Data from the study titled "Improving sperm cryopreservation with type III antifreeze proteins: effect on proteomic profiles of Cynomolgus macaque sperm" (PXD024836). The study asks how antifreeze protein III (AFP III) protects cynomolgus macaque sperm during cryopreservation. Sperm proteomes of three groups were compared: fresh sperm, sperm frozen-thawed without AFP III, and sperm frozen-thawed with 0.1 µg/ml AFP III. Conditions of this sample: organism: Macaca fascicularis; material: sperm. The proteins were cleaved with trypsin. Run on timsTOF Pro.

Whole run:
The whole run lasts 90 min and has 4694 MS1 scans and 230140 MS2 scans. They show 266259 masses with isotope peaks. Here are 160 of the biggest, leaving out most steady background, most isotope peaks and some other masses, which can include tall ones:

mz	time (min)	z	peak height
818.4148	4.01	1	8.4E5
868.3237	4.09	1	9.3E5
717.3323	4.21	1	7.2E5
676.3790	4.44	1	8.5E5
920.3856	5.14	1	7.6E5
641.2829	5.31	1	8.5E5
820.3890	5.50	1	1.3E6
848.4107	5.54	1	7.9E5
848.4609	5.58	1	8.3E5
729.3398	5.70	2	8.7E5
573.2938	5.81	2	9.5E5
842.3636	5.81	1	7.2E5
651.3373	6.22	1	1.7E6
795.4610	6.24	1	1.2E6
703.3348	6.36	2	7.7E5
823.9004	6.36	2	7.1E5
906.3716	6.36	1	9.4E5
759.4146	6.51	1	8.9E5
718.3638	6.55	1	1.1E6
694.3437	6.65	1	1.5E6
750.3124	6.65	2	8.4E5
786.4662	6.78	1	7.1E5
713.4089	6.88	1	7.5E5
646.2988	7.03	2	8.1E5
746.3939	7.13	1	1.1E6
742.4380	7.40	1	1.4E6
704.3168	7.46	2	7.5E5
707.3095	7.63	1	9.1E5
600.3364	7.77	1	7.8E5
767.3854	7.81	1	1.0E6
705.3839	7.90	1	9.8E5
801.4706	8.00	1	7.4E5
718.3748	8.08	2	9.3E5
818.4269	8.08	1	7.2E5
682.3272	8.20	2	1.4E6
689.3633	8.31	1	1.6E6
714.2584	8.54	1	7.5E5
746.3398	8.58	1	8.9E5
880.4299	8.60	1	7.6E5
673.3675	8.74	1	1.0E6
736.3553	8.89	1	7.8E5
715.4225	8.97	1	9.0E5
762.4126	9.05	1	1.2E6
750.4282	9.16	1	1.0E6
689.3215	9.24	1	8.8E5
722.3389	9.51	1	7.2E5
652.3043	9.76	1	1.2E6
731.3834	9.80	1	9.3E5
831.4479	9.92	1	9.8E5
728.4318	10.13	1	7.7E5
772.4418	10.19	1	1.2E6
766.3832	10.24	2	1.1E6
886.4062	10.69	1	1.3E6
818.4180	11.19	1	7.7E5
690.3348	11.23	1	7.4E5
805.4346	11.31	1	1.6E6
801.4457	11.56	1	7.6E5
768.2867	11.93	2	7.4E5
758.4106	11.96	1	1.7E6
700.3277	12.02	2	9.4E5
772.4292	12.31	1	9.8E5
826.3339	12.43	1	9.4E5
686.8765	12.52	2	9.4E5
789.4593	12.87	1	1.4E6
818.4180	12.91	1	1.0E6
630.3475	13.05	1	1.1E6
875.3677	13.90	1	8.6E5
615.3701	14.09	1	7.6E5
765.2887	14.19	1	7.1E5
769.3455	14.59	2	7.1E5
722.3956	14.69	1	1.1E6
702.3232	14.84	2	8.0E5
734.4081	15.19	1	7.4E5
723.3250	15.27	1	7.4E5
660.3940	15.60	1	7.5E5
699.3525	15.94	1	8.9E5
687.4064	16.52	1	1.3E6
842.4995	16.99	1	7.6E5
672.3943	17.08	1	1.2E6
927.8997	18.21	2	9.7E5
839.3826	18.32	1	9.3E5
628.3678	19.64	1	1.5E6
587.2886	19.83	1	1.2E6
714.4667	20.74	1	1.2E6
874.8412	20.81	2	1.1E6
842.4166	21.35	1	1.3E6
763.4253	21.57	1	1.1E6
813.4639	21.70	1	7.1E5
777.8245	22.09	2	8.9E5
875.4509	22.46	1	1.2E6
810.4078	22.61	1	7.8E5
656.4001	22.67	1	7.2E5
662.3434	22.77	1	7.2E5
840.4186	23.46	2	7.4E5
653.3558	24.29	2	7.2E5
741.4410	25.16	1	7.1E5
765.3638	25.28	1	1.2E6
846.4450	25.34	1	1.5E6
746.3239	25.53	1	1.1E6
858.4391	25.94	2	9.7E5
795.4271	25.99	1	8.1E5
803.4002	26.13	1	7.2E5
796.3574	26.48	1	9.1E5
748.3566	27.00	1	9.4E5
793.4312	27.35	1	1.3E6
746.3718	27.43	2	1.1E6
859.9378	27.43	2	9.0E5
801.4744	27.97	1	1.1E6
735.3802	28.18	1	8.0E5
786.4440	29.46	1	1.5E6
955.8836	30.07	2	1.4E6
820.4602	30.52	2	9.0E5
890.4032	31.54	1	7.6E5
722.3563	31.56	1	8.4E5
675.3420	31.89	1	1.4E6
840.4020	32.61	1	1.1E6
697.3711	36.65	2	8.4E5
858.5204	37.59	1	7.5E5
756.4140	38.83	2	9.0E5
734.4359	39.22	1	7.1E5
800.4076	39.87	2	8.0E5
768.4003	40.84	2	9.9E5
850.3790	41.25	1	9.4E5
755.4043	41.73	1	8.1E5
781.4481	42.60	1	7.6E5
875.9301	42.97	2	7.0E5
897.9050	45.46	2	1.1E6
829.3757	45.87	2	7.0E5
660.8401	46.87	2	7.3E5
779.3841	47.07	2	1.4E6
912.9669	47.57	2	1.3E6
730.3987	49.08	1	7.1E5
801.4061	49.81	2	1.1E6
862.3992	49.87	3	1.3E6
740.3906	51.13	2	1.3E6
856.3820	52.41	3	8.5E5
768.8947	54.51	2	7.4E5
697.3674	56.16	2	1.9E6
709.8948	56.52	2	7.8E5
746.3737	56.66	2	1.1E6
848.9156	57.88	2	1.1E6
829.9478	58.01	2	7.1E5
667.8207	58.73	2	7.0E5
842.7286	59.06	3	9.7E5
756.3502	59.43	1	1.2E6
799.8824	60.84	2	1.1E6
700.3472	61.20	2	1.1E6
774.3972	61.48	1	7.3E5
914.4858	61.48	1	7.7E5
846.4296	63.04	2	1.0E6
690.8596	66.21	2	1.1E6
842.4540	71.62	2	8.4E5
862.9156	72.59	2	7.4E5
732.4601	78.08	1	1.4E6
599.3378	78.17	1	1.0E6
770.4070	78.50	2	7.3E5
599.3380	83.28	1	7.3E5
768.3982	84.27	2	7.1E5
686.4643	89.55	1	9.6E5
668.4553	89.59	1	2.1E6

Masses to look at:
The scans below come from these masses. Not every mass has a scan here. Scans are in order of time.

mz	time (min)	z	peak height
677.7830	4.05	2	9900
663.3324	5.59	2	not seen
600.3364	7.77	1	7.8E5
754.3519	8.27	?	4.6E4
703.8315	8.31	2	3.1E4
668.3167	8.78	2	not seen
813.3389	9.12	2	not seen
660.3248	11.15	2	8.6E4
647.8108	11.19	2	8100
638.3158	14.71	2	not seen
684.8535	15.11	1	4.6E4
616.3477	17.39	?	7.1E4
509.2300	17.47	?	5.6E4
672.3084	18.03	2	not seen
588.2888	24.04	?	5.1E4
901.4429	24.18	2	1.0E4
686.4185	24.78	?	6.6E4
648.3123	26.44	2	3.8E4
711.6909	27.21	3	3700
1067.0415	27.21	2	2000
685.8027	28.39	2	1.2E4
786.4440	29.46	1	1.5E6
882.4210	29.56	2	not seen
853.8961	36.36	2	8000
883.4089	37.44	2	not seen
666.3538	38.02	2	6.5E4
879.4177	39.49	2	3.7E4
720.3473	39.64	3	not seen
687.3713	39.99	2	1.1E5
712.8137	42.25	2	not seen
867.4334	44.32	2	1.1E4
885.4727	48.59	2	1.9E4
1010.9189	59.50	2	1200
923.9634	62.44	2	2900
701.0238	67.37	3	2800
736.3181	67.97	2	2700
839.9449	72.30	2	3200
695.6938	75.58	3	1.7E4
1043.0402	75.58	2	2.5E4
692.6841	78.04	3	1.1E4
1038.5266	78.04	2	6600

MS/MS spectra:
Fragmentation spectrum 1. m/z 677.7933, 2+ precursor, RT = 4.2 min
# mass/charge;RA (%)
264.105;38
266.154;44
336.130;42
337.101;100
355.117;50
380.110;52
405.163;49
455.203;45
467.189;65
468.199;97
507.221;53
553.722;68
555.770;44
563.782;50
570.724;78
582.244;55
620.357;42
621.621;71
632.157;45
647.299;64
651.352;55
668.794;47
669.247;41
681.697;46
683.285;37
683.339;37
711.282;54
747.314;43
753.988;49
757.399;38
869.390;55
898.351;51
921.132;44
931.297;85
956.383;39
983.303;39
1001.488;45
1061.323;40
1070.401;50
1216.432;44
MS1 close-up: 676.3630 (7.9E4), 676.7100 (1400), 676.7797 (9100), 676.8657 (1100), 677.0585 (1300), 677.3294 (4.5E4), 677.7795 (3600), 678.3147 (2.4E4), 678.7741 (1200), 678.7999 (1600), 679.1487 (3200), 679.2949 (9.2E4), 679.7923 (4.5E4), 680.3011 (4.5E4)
ID: GC[+57.0215]HINEC[+57.0215]LSHK, probable
Fragment assignments:
  337.10 b3-H2O
  468.20 b4
  582.24 b5
  869.39 y7-H2O
  711.28 b6
  355.12 b3
  668.79 precursor-H2O(2+)

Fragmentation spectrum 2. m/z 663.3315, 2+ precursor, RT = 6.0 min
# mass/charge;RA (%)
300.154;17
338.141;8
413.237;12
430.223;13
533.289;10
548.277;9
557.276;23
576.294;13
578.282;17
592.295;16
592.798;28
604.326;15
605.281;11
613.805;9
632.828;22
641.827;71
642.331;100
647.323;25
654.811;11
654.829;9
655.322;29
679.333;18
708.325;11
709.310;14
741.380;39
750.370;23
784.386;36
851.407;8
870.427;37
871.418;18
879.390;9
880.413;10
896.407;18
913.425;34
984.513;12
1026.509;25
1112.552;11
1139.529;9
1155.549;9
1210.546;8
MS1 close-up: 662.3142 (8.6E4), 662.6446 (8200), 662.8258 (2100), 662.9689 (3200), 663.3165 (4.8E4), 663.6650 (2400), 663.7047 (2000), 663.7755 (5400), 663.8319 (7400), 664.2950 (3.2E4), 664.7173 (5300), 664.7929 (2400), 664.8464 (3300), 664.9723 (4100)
ID: VAEIEHAEK[+43.0058]EK, favoured / VAEIEHAEKEK[+43.0058], outside chance
Fragment assignments (top candidate):
  784.39 y6
  913.43 y7
  1026.51 y8
  647.32 y5
  750.37 b7
  896.41 y7-NH3
  679.33 b6
  300.15 b3
  578.28 y9(2+)
  430.22 y3-NH3
  576.29 y4
  413.24 b4
  605.28 y10-NH3(2+)
  1155.55 y9
  613.81 y10(2+)
  654.83 precursor-NH3(2+)
  338.14 internal-EHA

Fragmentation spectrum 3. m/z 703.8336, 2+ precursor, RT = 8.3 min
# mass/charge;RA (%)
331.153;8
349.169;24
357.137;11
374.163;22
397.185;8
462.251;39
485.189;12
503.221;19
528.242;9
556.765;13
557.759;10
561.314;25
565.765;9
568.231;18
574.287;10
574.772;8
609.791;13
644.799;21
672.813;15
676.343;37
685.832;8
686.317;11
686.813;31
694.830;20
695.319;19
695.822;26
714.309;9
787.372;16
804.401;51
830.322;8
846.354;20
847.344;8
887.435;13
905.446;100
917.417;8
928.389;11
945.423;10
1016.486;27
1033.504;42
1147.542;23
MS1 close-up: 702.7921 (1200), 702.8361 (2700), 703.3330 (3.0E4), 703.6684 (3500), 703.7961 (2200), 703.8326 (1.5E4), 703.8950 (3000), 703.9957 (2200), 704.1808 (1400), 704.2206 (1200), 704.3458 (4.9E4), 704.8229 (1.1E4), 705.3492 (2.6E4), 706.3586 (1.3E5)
ID: TSANQTQDVIDSK, secure
Fragment assignments:
  905.45 y8
  804.40 y7
  1033.50 y9
  462.25 y4
  676.34 y6
  1016.49 y9-NH3
  695.82 precursor-NH3(2+) M+1
  561.31 y5
  349.17 y3
  1147.54 y10
  374.16 b4
  644.80 y12-NH3(2+)
  694.83 precursor-H2O(2+)
  846.35 b8
  695.32 precursor-NH3(2+)
  787.37 y7-NH3
  609.79 y11(2+)
  887.44 y8-H2O
  485.19 b5-NH3
  928.39 b9-NH3
  357.14 b4-NH3
  945.42 b9
  565.77 y10-NH3(2+)
  917.42 a9
  331.15 y3-H2O

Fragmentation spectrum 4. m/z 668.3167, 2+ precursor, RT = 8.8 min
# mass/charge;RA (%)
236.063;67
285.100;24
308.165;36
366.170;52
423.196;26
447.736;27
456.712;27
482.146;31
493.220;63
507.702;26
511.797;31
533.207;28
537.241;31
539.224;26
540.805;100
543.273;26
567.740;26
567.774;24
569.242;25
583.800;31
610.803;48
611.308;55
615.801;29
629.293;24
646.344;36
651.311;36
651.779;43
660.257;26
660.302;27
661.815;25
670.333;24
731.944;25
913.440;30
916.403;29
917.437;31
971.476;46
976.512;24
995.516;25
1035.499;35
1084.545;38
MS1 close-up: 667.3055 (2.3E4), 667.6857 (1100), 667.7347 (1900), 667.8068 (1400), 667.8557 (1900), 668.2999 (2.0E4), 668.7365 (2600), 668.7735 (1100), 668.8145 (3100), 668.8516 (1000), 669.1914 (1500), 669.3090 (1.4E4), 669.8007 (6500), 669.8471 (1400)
ID: unknown

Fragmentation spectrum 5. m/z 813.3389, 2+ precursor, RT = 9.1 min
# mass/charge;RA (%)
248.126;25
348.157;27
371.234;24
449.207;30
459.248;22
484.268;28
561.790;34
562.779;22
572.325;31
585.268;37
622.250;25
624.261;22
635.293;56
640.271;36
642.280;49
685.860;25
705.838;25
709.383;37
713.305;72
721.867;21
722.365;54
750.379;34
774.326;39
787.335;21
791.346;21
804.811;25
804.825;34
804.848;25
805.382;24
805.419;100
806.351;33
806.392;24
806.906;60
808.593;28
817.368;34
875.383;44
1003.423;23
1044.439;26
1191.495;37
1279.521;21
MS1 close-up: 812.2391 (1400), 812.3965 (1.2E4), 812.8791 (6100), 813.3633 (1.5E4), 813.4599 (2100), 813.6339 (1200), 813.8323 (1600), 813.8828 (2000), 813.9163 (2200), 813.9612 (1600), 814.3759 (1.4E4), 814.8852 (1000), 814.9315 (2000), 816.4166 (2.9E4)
ID: AEFSTSETMGHSADR, uncertain
Fragment assignments:
  713.31 y13(2+)
  585.27 y5
  1191.50 y11
  804.83 precursor-NH3(2+)
  348.16 b3
  1003.42 y9
  624.26 b12-H2O(2+)

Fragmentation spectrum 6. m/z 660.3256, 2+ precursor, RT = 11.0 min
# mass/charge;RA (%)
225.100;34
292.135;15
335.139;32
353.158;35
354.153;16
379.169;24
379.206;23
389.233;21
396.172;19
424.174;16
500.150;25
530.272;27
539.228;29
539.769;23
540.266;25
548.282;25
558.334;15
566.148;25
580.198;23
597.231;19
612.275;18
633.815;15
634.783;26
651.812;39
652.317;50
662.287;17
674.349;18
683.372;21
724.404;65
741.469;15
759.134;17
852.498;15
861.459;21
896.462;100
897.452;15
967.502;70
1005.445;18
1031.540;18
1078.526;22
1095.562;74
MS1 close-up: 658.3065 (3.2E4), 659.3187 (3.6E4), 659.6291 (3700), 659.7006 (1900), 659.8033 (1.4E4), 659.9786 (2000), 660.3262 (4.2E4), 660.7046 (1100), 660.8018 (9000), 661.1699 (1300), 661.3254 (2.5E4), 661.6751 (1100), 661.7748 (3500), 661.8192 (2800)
ID: SHQAGDHWLIR, uncertain
Fragment assignments:
  896.46 y7
  1095.56 y9
  967.50 y8
  652.32 precursor-NH3(2+) M+1
  651.81 precursor-NH3(2+)
  353.16 b3
  225.10 b2
  335.14 b3-H2O
  540.27 y9-NH3(2+) M+1
  548.28 y9(2+)
  539.77 y9-NH3(2+)
  1078.53 y9-NH3

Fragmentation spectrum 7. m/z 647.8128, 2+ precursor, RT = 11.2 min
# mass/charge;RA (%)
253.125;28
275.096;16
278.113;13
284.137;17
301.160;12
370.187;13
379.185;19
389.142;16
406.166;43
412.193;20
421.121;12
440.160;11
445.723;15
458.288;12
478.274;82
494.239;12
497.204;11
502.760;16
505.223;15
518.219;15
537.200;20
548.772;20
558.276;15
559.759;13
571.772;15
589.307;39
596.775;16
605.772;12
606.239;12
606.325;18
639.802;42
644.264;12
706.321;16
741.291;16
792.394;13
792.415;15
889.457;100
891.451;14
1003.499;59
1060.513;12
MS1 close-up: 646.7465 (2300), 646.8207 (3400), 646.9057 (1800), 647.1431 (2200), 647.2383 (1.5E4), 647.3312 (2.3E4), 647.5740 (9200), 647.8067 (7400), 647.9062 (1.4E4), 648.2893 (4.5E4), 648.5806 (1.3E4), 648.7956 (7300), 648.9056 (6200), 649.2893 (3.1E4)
ID: YQNPWQPKPH, secure
Fragment assignments:
  889.46 y7
  478.27 y4
  1003.50 y8
  406.17 b3
  589.31 y5-NH3
  253.13 y2
  412.19 internal-PWQ
  606.33 y5
  284.14 internal-PW
  389.14 b3-NH3
  275.10 b2-NH3
  792.42 y6

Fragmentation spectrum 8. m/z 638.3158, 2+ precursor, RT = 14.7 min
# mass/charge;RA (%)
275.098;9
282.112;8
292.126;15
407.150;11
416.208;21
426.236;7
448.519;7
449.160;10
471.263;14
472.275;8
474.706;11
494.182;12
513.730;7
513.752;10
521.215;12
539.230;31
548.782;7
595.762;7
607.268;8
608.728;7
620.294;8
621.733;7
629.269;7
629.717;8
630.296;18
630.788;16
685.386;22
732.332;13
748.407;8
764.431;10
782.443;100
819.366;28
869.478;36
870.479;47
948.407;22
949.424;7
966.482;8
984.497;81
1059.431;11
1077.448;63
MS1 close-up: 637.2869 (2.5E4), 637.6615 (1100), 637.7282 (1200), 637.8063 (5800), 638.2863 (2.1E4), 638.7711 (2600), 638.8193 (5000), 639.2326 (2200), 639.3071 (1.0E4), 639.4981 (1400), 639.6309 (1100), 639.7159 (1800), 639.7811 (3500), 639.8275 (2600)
ID: YQDSPTLQAPR, secure
Fragment assignments:
  782.44 y7
  984.50 y9
  869.48 y8
  685.39 y6
  292.13 b2
  471.26 y4
  494.18 b4
  407.15 b3
  764.43 y7-H2O
  275.10 b2-NH3
  966.48 y9-H2O
  426.24 y8-H2O(2+)

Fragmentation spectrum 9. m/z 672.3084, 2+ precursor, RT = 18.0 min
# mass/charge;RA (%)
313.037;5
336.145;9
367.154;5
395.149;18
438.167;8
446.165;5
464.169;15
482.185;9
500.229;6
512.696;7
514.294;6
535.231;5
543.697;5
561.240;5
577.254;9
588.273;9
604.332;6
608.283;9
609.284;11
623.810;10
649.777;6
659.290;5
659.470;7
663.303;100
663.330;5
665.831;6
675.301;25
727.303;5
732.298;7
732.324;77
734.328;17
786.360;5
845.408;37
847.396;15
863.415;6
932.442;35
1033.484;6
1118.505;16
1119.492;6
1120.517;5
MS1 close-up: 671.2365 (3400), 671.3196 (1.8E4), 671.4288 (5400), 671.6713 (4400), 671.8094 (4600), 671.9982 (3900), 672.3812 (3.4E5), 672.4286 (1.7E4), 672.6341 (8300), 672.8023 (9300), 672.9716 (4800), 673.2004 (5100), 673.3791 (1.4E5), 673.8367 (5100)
ID: QPGESLGSYSYR, secure
Fragment assignments:
  663.30 precursor-H2O(2+)
  732.32 y6
  845.41 y7
  932.44 y8
  675.30 y5
  395.15 b4-NH3
  1118.51 y10
  482.19 b5-NH3
  608.28 y11(2+)
  588.27 y4

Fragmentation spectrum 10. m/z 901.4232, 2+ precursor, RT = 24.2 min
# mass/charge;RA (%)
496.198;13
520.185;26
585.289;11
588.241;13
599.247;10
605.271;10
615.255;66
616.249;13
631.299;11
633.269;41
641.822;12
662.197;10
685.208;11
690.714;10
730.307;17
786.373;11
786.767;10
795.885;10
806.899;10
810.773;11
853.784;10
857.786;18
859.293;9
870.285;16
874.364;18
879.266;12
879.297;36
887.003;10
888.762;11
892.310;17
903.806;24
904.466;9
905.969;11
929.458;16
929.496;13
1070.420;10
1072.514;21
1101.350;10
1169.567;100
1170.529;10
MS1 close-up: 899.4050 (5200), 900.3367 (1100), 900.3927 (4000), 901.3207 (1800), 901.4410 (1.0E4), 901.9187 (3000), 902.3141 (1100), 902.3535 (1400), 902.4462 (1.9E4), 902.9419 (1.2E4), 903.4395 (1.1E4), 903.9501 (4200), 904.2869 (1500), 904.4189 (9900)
ID: TESDSLPGSPTVEETPR, probable
Fragment assignments:
  1169.57 y11
  615.26 b6-H2O
  633.27 b6
  520.19 b5
  1072.51 y10
  874.36 b9
  641.82 y12(2+)
  631.30 y5
  585.29 y11(2+)
  786.37 y15(2+)
  605.27 a6

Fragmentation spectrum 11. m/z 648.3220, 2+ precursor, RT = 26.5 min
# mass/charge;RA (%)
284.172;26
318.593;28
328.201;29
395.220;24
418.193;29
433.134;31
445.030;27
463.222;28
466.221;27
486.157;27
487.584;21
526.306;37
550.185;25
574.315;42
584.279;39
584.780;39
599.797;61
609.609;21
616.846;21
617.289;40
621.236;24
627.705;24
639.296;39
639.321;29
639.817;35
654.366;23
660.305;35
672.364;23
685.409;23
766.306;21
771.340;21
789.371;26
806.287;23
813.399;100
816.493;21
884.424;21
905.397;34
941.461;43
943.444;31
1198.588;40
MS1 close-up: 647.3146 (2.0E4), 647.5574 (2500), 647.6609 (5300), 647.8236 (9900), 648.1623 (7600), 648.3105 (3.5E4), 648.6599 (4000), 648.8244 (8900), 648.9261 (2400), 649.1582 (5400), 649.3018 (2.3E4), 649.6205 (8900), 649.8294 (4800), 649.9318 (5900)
ID: PGSLQC[+57.0215]QLQHK, secure
Fragment assignments:
  813.40 y6
  599.80 y10(2+)
  941.46 y7
  1198.59 y10
  639.82 precursor-NH3(2+)
  639.32 precursor-H2O(2+)
  466.22 b5-NH3
  284.17 y2
  771.34 b7
  884.42 b8

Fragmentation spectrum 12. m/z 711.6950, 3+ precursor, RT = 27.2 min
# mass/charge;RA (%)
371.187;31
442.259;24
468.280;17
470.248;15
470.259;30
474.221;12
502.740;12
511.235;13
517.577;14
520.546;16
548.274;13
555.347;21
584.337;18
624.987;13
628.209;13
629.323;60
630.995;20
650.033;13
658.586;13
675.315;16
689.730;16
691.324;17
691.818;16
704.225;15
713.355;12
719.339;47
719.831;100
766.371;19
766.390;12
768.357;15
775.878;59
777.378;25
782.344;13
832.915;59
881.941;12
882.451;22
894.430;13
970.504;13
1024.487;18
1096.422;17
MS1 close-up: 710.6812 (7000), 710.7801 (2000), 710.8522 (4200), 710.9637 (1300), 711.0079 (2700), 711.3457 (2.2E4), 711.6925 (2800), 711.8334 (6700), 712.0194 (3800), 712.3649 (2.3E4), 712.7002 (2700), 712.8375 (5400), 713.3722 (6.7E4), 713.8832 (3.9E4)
ID: LEQVILGSEAAQQHPEEVR, probable
Fragment assignments:
  629.32 y5
  775.88 y14(2+)
  719.34 y13(2+)
  371.19 b3
  470.26 b4
  631.00 y17(3+)
  894.43 y7
  881.94 y16(2+)
  502.74 y8-H2O(2+)
  766.39 y6

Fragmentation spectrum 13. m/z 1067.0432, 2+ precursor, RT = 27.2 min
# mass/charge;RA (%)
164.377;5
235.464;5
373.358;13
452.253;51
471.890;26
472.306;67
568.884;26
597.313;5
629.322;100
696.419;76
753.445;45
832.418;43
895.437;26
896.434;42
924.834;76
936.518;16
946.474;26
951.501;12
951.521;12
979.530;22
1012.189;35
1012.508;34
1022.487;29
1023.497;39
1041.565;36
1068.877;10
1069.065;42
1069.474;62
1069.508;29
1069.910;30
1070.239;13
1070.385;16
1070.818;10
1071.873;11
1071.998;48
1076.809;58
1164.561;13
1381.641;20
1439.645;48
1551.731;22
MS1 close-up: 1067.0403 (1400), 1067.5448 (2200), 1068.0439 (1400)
ID: LEQVILGSEAAQQHPEEVR, probable
Fragment assignments:
  629.32 y5
  696.42 b6
  452.25 b4-H2O
  753.45 b7
  832.42 y15(2+)
  1022.49 y8
  1164.56 y10
  951.52 b9-H2O

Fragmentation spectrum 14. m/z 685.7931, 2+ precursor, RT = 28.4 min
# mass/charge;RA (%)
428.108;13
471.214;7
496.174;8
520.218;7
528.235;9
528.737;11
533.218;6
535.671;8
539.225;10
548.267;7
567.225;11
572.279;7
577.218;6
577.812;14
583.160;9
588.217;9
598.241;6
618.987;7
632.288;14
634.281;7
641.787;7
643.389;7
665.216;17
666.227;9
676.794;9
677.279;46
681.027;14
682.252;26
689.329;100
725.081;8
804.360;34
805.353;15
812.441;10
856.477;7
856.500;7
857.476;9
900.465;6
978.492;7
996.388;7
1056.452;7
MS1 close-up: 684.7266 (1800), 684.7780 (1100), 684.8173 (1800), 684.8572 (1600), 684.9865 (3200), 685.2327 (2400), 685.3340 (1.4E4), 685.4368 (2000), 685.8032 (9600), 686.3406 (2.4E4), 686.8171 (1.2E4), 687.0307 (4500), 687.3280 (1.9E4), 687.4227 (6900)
ID: WENHDPTQGMR, secure
Fragment assignments:
  689.33 y6
  677.28 precursor-NH3(2+)
  804.36 y7
  682.25 b5
  665.22 b5-NH3
  528.74 y9(2+) M+1
  567.23 b4
  676.79 precursor-H2O(2+)
  528.24 y9(2+)
  496.17 internal-ENHD
  471.21 y8(2+)
  533.22 b9(2+)

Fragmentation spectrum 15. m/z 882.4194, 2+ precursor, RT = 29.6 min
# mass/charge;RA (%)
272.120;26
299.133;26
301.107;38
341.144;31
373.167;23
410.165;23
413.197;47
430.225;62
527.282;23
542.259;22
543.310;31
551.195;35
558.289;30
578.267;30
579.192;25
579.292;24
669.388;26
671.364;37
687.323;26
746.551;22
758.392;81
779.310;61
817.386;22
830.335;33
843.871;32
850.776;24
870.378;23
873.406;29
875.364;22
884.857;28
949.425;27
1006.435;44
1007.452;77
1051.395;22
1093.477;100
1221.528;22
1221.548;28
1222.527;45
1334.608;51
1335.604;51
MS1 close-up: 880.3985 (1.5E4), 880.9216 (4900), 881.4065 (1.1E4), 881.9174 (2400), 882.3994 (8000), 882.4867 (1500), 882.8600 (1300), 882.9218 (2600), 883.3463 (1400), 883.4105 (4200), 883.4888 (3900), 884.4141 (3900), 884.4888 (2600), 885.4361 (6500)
ID: SQTIIQSGAVIDC[+57.0215]EDK, probable
Fragment assignments:
  1093.48 y10
  758.39 b7
  430.23 b4
  779.31 y6
  1335.60 y12 M+1
  1334.61 y12
  413.20 b4-NH3
  1006.44 y9
  671.36 b6
  543.31 b5
  873.41 precursor-H2O(2+)
  1221.55 y11
  949.43 y8
  299.13 b3-H2O
  373.17 y3-H2O

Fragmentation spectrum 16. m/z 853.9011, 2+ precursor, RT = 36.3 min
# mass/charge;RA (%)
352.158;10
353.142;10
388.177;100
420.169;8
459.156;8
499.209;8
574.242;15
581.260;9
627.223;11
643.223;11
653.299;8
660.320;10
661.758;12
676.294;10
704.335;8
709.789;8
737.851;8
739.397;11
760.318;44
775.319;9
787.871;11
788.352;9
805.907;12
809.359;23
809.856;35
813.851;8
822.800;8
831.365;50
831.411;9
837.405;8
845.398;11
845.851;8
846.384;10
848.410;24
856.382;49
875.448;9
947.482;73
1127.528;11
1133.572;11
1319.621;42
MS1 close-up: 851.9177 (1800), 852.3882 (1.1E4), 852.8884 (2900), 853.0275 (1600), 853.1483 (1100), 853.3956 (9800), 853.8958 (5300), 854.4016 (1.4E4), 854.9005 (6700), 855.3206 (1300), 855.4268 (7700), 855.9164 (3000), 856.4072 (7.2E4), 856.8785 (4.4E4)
ID: VDHQTGPIVWGEPGTN, probable
Fragment assignments:
  388.18 y4
  947.48 b9
  760.32 y7
  1319.62 b12
  848.41 b8
  574.24 y6
  845.40 precursor-NH3(2+)
  787.87 b15(2+)
  1133.57 b10
  352.16 b3
  660.32 b12(2+)
  581.26 b5
  499.21 y5-H2O
  737.85 y14-H2O(2+)

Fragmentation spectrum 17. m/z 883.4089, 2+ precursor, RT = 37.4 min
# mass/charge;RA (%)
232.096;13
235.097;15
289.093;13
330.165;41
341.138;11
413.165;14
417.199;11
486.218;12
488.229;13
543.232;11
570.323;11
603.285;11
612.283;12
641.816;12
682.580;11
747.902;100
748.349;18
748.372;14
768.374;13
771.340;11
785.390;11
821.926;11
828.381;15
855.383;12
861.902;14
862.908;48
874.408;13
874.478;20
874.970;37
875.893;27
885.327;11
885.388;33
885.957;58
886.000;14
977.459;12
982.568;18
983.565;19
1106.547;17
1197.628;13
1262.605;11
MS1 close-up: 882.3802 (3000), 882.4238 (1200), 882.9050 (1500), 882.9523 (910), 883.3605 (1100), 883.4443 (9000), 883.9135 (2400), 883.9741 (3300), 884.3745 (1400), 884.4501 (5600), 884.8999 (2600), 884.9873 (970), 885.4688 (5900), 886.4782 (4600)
ID: TEVSSGFFYKTAEEK[+43.0058], uncertain / TEVSSGFFYK[+43.0058]TAEEK, outside chance
Fragment assignments (top candidate):
  330.17 b3
  748.37 y6
  874.41 precursor-H2O(2+)
  768.37 y13(2+)
  486.22 b5-H2O
  855.38 b8
  603.29 y9(2+)
  1262.61 y10
  543.23 b6-H2O
  417.20 b4

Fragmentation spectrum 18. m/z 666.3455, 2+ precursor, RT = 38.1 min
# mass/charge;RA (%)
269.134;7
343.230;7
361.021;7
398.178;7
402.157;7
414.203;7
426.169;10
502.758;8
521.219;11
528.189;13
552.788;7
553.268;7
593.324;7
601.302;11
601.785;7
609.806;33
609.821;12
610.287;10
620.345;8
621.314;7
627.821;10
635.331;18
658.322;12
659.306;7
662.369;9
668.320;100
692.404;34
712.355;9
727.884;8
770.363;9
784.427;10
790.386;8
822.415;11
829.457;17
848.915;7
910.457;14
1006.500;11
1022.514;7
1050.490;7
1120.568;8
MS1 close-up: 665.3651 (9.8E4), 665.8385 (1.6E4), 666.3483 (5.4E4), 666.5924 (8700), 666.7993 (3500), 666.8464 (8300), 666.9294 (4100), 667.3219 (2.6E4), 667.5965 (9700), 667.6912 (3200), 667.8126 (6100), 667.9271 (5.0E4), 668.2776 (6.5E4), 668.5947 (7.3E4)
ID: LPGELSN[+0.9840]MTQLK, outside chance
Fragment assignments:
  609.81 y11(2+)
  601.30 y11-NH3(2+)
  822.42 y7
  712.36 b7
  620.35 y5

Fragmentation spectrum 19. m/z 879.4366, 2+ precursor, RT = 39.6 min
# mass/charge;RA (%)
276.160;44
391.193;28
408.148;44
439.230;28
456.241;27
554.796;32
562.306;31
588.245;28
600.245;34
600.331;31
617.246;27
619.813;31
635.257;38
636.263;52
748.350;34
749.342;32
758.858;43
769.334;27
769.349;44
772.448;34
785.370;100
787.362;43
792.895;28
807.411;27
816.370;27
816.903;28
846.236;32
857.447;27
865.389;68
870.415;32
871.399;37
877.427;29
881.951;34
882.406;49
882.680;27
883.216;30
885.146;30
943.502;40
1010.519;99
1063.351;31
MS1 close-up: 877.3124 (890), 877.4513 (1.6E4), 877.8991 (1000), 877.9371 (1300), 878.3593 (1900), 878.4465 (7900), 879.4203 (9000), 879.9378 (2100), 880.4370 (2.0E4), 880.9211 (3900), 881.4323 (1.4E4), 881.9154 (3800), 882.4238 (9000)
ID: SSTMLDLPKPPAEDTR, favoured
Fragment assignments:
  785.37 y7
  1010.52 y9
  276.16 y2
  635.26 b6
  748.35 b7
  870.42 precursor-H2O(2+)
  562.31 y10(2+)
  619.81 y11(2+)
  391.19 y3
  617.25 b6-H2O

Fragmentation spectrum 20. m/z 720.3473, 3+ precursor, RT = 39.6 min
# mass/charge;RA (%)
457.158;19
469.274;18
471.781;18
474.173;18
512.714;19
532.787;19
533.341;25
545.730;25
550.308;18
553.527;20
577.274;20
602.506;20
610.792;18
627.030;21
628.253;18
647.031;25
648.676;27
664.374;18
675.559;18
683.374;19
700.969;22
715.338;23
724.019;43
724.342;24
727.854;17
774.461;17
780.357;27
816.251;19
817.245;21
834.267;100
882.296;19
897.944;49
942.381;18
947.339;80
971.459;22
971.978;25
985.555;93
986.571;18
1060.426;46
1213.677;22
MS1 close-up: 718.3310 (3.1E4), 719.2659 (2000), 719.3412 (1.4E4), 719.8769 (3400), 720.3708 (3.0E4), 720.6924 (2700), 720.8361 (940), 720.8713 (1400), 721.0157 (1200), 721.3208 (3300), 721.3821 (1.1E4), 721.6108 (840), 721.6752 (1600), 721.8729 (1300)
ID: C[+57.0215]HMSC[+57.0215]SALLNPNLEK[+43.0058]TIK, outside chance / C[+57.0215]HMSC[+57.0215]SALLNPNLEKTIK[+43.0058], outside chance
Fragment assignments (top candidate):
  834.27 b7
  985.56 y8
  947.34 b8
  1060.43 b9
  816.25 b7-H2O
  474.17 b8(2+)
  550.31 y9(2+)
  774.46 y6

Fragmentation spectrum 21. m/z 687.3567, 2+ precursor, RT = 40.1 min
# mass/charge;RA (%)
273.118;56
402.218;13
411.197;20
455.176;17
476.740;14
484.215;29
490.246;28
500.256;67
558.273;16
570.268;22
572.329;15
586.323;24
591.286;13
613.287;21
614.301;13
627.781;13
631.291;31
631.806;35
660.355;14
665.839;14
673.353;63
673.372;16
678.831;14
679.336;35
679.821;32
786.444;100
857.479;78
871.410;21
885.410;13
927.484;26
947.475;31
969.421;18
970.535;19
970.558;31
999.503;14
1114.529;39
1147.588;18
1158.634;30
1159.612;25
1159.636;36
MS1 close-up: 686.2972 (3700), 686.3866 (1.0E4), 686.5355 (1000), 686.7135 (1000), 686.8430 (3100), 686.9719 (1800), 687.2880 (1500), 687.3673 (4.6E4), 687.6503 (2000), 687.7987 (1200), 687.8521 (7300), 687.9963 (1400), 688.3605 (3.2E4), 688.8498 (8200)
ID: SQGMLALSISPNR, secure
Fragment assignments:
  786.44 y7
  857.48 y8
  273.12 b3
  1159.64 y11 M+1
  970.56 y9
  1158.63 y11
  586.32 y5
  570.27 b6-H2O
  673.37 y6

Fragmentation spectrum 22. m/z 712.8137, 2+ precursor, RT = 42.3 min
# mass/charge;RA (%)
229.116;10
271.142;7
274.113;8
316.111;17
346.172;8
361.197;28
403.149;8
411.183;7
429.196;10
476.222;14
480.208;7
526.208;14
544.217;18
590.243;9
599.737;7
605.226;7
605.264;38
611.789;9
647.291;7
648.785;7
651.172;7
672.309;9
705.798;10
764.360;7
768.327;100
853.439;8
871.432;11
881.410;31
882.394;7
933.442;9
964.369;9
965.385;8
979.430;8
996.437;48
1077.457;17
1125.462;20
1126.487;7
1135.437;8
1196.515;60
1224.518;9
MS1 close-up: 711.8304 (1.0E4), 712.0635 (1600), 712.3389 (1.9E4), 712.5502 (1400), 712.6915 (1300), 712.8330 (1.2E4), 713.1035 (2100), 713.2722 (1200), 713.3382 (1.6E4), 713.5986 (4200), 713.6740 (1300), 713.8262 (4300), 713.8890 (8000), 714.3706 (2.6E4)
ID: EVAEDIYEDWR, secure
Fragment assignments:
  768.33 y5
  1196.52 y9
  996.44 y7
  605.26 y4
  881.41 y6
  361.20 y2
  544.22 b5
  316.11 internal-AED
  526.21 b5-H2O
  476.22 y3
  229.12 b2
  429.20 b4
  590.24 y9-NH3(2+)
  411.18 b4-H2O

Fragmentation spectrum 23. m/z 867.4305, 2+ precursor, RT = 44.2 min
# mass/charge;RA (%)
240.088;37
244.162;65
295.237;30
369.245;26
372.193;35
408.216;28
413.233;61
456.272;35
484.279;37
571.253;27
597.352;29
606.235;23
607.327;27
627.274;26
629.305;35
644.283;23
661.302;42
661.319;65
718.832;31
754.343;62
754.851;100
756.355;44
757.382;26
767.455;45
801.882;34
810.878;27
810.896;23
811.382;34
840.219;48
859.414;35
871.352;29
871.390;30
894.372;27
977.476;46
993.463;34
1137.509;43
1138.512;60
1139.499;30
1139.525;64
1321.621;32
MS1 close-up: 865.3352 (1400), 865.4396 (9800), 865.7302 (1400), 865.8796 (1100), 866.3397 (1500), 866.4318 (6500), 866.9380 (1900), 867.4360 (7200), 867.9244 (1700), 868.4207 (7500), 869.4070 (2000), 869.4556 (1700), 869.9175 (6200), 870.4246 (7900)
ID: ILADALC[+57.0215]YAHTFNPK, secure
Fragment assignments:
  754.85 y13(2+) M+1
  661.32 y11(2+)
  244.16 y2
  1139.53 y9 M+2
  754.34 y13(2+)
  413.23 b4
  1138.51 y9 M+1
  977.48 y8
  1137.51 y9
  484.28 b5
  801.88 y14-H2O(2+)
  1321.62 y11
  718.83 y12(2+)
  597.35 b6
  757.38 b7
  810.90 y14(2+)

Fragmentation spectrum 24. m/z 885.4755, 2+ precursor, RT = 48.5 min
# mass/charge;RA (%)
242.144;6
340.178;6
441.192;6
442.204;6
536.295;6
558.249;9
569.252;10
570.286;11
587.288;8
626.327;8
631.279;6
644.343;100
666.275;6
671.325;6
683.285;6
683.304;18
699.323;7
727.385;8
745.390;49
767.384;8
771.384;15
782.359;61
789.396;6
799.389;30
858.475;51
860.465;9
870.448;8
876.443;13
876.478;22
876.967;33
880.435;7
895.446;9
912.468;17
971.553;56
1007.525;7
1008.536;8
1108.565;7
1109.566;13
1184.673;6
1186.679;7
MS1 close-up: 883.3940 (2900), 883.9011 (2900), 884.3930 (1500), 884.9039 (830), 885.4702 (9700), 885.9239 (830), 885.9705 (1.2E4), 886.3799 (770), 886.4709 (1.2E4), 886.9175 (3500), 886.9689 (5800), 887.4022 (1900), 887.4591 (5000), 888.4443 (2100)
ID: QLTNENVILTPGPAFR, probable
Fragment assignments:
  644.34 y6
  782.36 b7-NH3
  971.55 y9
  858.48 y8
  745.39 y7
  876.97 precursor-NH3(2+)
  799.39 b7
  912.47 b8
  1109.57 b10-NH3
  569.25 b5-NH3
  895.45 b8-NH3
  727.39 y7-H2O
  1008.54 b9-NH3
  1184.67 y11
  242.14 b2
  683.29 b6-NH3

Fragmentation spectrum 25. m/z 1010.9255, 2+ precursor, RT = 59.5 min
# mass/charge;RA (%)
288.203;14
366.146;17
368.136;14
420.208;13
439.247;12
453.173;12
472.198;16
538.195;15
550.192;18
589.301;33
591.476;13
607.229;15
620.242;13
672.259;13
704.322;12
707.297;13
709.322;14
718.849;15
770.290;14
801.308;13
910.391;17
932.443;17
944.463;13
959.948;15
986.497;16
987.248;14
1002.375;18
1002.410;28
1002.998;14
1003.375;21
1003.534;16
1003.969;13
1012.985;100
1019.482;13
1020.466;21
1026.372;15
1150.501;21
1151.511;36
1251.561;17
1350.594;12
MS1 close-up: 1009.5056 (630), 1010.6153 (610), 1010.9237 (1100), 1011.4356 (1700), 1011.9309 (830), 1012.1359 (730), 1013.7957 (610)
ID: MAYSDTTTMSDDIDWLR, secure
Fragment assignments:
  589.30 y4
  1002.41 precursor-NH3(2+)
  1150.50 y9
  1003.38 b9 M+1
  550.19 b5-H2O
  1002.38 b9
  1251.56 y10
  366.15 b3
  932.44 y7
  288.20 y2
  770.29 b7
  1019.48 y8
  453.17 b4

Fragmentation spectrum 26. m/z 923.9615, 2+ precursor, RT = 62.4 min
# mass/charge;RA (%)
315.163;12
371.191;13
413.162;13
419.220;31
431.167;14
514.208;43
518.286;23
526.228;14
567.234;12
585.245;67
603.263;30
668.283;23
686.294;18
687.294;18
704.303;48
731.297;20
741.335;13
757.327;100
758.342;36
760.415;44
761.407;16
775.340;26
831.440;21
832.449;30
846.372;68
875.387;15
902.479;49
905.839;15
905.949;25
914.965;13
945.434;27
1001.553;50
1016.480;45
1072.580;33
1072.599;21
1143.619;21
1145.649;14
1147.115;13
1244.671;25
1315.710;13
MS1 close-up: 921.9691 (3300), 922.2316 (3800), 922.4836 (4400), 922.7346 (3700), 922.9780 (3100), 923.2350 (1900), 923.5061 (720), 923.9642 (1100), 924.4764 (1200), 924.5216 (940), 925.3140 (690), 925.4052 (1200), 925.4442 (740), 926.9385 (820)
ID: [+42.0106]-ATESTATAAVAAELVSANK, secure
Fragment assignments:
  757.33 b8-H2O
  846.37 b9
  585.25 b6-H2O
  1001.55 y10
  902.48 y9
  704.30 b7
  1016.48 b11
  760.42 y7
  514.21 b5-H2O
  419.22 y4
  603.26 b6
  945.43 b10
  775.34 b8
  1244.67 y13
  518.29 y5
  831.44 y8
  1072.60 y11
  1143.62 y12
  686.29 b7-H2O
  431.17 b4
  1315.71 y14
  914.97 precursor-H2O(2+)
  371.19 internal-VAAE
  413.16 b4-H2O
  315.16 y3-NH3

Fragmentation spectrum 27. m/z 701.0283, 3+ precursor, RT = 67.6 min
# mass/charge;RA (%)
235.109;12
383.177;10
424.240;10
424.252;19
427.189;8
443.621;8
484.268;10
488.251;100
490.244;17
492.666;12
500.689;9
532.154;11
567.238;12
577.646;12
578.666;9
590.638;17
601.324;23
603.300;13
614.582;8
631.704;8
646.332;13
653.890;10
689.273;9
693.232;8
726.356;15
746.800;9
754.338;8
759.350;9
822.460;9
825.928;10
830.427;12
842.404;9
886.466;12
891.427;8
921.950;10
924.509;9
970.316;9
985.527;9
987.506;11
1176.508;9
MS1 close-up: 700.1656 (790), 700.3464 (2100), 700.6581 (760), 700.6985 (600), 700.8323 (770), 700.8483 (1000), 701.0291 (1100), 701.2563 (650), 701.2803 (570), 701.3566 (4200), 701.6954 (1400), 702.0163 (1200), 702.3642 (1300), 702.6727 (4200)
ID: AGIFPGDTILETGEVIPPM[+15.9949]K, uncertain
Fragment assignments:
  488.25 y4
  886.47 y8
  987.51 y9
  921.95 y17-NH3(2+)
  985.53 b10

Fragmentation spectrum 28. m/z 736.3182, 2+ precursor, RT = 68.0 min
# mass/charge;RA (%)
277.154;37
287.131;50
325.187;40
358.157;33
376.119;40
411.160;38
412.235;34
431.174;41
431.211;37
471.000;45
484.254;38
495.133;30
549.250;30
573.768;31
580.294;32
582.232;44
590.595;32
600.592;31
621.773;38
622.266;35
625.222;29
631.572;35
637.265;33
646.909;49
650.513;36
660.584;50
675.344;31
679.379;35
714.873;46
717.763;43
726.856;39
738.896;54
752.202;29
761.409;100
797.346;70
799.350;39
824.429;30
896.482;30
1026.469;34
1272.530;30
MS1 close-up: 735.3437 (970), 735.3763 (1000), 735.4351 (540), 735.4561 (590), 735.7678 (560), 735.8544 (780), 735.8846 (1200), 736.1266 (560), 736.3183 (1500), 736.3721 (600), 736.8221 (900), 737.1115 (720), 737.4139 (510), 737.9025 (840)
ID: SIMDEVQDFMEK, uncertain
Fragment assignments:
  797.35 y6

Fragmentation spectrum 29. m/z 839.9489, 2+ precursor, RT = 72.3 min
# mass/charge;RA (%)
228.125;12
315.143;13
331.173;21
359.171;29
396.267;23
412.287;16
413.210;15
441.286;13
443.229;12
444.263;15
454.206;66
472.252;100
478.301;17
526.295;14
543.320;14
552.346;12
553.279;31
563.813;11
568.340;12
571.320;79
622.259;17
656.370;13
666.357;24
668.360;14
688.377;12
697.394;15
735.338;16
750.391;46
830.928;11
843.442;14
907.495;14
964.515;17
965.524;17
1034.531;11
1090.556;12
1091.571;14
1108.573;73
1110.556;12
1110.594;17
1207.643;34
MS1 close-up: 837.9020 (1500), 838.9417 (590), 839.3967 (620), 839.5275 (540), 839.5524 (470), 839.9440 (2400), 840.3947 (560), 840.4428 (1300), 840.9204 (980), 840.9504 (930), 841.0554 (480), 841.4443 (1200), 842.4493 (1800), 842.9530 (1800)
ID: MGGLLVGSGAGLLVFC[+57.0215]K, secure
Fragment assignments:
  472.25 b5
  571.32 b6
  1108.57 y11
  454.21 y3
  1207.64 y12
  553.28 y4
  359.17 b4
  666.36 y5
  965.52 y9 M+1
  964.52 y9
  907.50 y8
  843.44 b10
  1090.56 y11-H2O
  830.93 precursor-H2O(2+)
  1034.53 y10-NH3

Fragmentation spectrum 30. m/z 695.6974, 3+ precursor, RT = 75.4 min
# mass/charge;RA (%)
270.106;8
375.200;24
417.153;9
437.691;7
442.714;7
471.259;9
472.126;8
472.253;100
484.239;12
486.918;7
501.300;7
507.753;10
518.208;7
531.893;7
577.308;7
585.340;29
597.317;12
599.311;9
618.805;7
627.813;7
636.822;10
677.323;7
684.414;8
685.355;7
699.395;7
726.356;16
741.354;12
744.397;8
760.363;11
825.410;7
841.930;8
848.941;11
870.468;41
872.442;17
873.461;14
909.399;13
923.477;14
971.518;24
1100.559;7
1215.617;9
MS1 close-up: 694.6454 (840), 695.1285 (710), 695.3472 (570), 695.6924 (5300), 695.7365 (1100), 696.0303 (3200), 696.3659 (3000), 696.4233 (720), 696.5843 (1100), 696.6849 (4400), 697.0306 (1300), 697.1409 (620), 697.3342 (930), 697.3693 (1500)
ID: AGIFPGDTILETGEVIPPMK, probable
Fragment assignments:
  472.25 y4
  870.47 y8
  585.34 y5
  971.52 y9
  375.20 y3
  872.44 b9
  741.35 b8-H2O
  597.32 internal-PGDTIL
  484.24 internal-PGDTI
  848.94 y16(2+)
  1215.62 b12
  270.11 internal-PGD
  684.41 y6
  1100.56 y10

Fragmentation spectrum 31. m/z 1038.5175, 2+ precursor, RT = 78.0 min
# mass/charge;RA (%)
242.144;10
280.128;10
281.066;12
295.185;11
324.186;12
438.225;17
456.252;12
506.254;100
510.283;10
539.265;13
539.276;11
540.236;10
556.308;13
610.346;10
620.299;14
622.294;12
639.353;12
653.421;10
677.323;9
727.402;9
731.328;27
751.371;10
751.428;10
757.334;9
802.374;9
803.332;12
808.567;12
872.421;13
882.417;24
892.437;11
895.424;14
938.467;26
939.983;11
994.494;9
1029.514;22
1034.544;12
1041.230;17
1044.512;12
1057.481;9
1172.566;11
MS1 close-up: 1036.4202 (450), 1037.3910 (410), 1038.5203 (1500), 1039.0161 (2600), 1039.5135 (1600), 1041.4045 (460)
ID: TVIQNVLHEFFQNPDFK, probable
Fragment assignments:
  506.25 y4
  731.33 y6-NH3
  938.47 y15(2+)
  1029.51 precursor-H2O(2+)
  620.30 y5
  895.42 y7
  556.31 b5
  1034.54 b9
  539.28 b5-NH3
  751.43 b7-NH3

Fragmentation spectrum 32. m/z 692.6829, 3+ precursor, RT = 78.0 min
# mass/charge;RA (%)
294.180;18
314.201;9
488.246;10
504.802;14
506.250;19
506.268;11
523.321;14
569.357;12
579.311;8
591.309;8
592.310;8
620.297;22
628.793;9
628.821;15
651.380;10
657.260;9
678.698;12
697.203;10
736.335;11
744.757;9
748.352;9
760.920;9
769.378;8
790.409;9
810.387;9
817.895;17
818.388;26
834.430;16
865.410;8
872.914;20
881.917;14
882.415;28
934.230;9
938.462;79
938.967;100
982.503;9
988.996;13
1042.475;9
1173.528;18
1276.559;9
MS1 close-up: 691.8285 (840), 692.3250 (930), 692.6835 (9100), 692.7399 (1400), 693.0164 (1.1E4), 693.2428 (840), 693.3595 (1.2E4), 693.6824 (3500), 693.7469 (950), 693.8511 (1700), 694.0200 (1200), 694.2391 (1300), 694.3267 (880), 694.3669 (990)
ID: TVIQNVLHEFFQNPDFK, secure
Fragment assignments:
  938.97 y15(2+) M+1
  938.46 y15(2+)
  882.42 y14(2+) M+1
  620.30 y5
  872.91 y14-H2O(2+)
  294.18 y2
  817.90 y13(2+)
  834.43 b14(2+)
  881.92 y14(2+)
  506.27 y4
  488.25 y4-H2O
  748.35 y6
  314.20 b3
  1042.48 y8
  591.31 b10(2+)

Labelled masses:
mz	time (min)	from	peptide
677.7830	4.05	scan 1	GC[+57.0215]HINEC[+57.0215]LSHK
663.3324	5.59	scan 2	VAEIEHAEK[+43.0058]EK (site uncertain)
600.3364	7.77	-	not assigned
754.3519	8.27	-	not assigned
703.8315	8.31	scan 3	TSANQTQDVIDSK
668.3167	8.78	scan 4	not assigned
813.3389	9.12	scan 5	AEFSTSETMGHSADR (uncertain)
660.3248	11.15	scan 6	SHQAGDHWLIR (only a guess)
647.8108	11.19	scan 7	YQNPWQPKPH
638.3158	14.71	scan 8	YQDSPTLQAPR
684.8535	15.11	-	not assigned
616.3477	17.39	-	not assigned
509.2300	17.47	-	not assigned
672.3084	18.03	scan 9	QPGESLGSYSYR
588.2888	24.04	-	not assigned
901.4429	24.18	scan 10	TESDSLPGSPTVEETPR
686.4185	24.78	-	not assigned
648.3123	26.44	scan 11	PGSLQC[+57.0215]QLQHK
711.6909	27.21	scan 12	LEQVILGSEAAQQHPEEVR
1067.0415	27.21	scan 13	LEQVILGSEAAQQHPEEVR
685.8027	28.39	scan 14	WENHDPTQGMR
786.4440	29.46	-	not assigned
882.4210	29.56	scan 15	SQTIIQSGAVIDC[+57.0215]EDK
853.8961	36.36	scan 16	VDHQTGPIVWGEPGTN
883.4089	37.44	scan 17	TEVSSGFFYKTAEEK[+43.0058] (uncertain)
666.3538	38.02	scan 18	LPGELSN[+0.9840]MTQLK (only a guess)
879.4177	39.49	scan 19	SSTMLDLPKPPAEDTR (uncertain)
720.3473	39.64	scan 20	C[+57.0215]HMSC[+57.0215]SALLNPNLEK[+43.0058]TIK (only a guess)
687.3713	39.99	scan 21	SQGMLALSISPNR
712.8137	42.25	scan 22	EVAEDIYEDWR
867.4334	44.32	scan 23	ILADALC[+57.0215]YAHTFNPK
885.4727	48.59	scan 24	QLTNENVILTPGPAFR
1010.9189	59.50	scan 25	MAYSDTTTMSDDIDWLR
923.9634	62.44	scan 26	[+42.0106]-ATESTATAAVAAELVSANK
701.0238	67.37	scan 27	AGIFPGDTILETGEVIPPM[+15.9949]K (uncertain)
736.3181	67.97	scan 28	SIMDEVQDFMEK (uncertain)
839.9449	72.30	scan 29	MGGLLVGSGAGLLVFC[+57.0215]K
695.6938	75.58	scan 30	AGIFPGDTILETGEVIPPMK
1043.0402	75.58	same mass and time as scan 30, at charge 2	AGIFPGDTILETGEVIPPMK
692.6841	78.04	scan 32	TVIQNVLHEFFQNPDFK
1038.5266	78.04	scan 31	TVIQNVLHEFFQNPDFK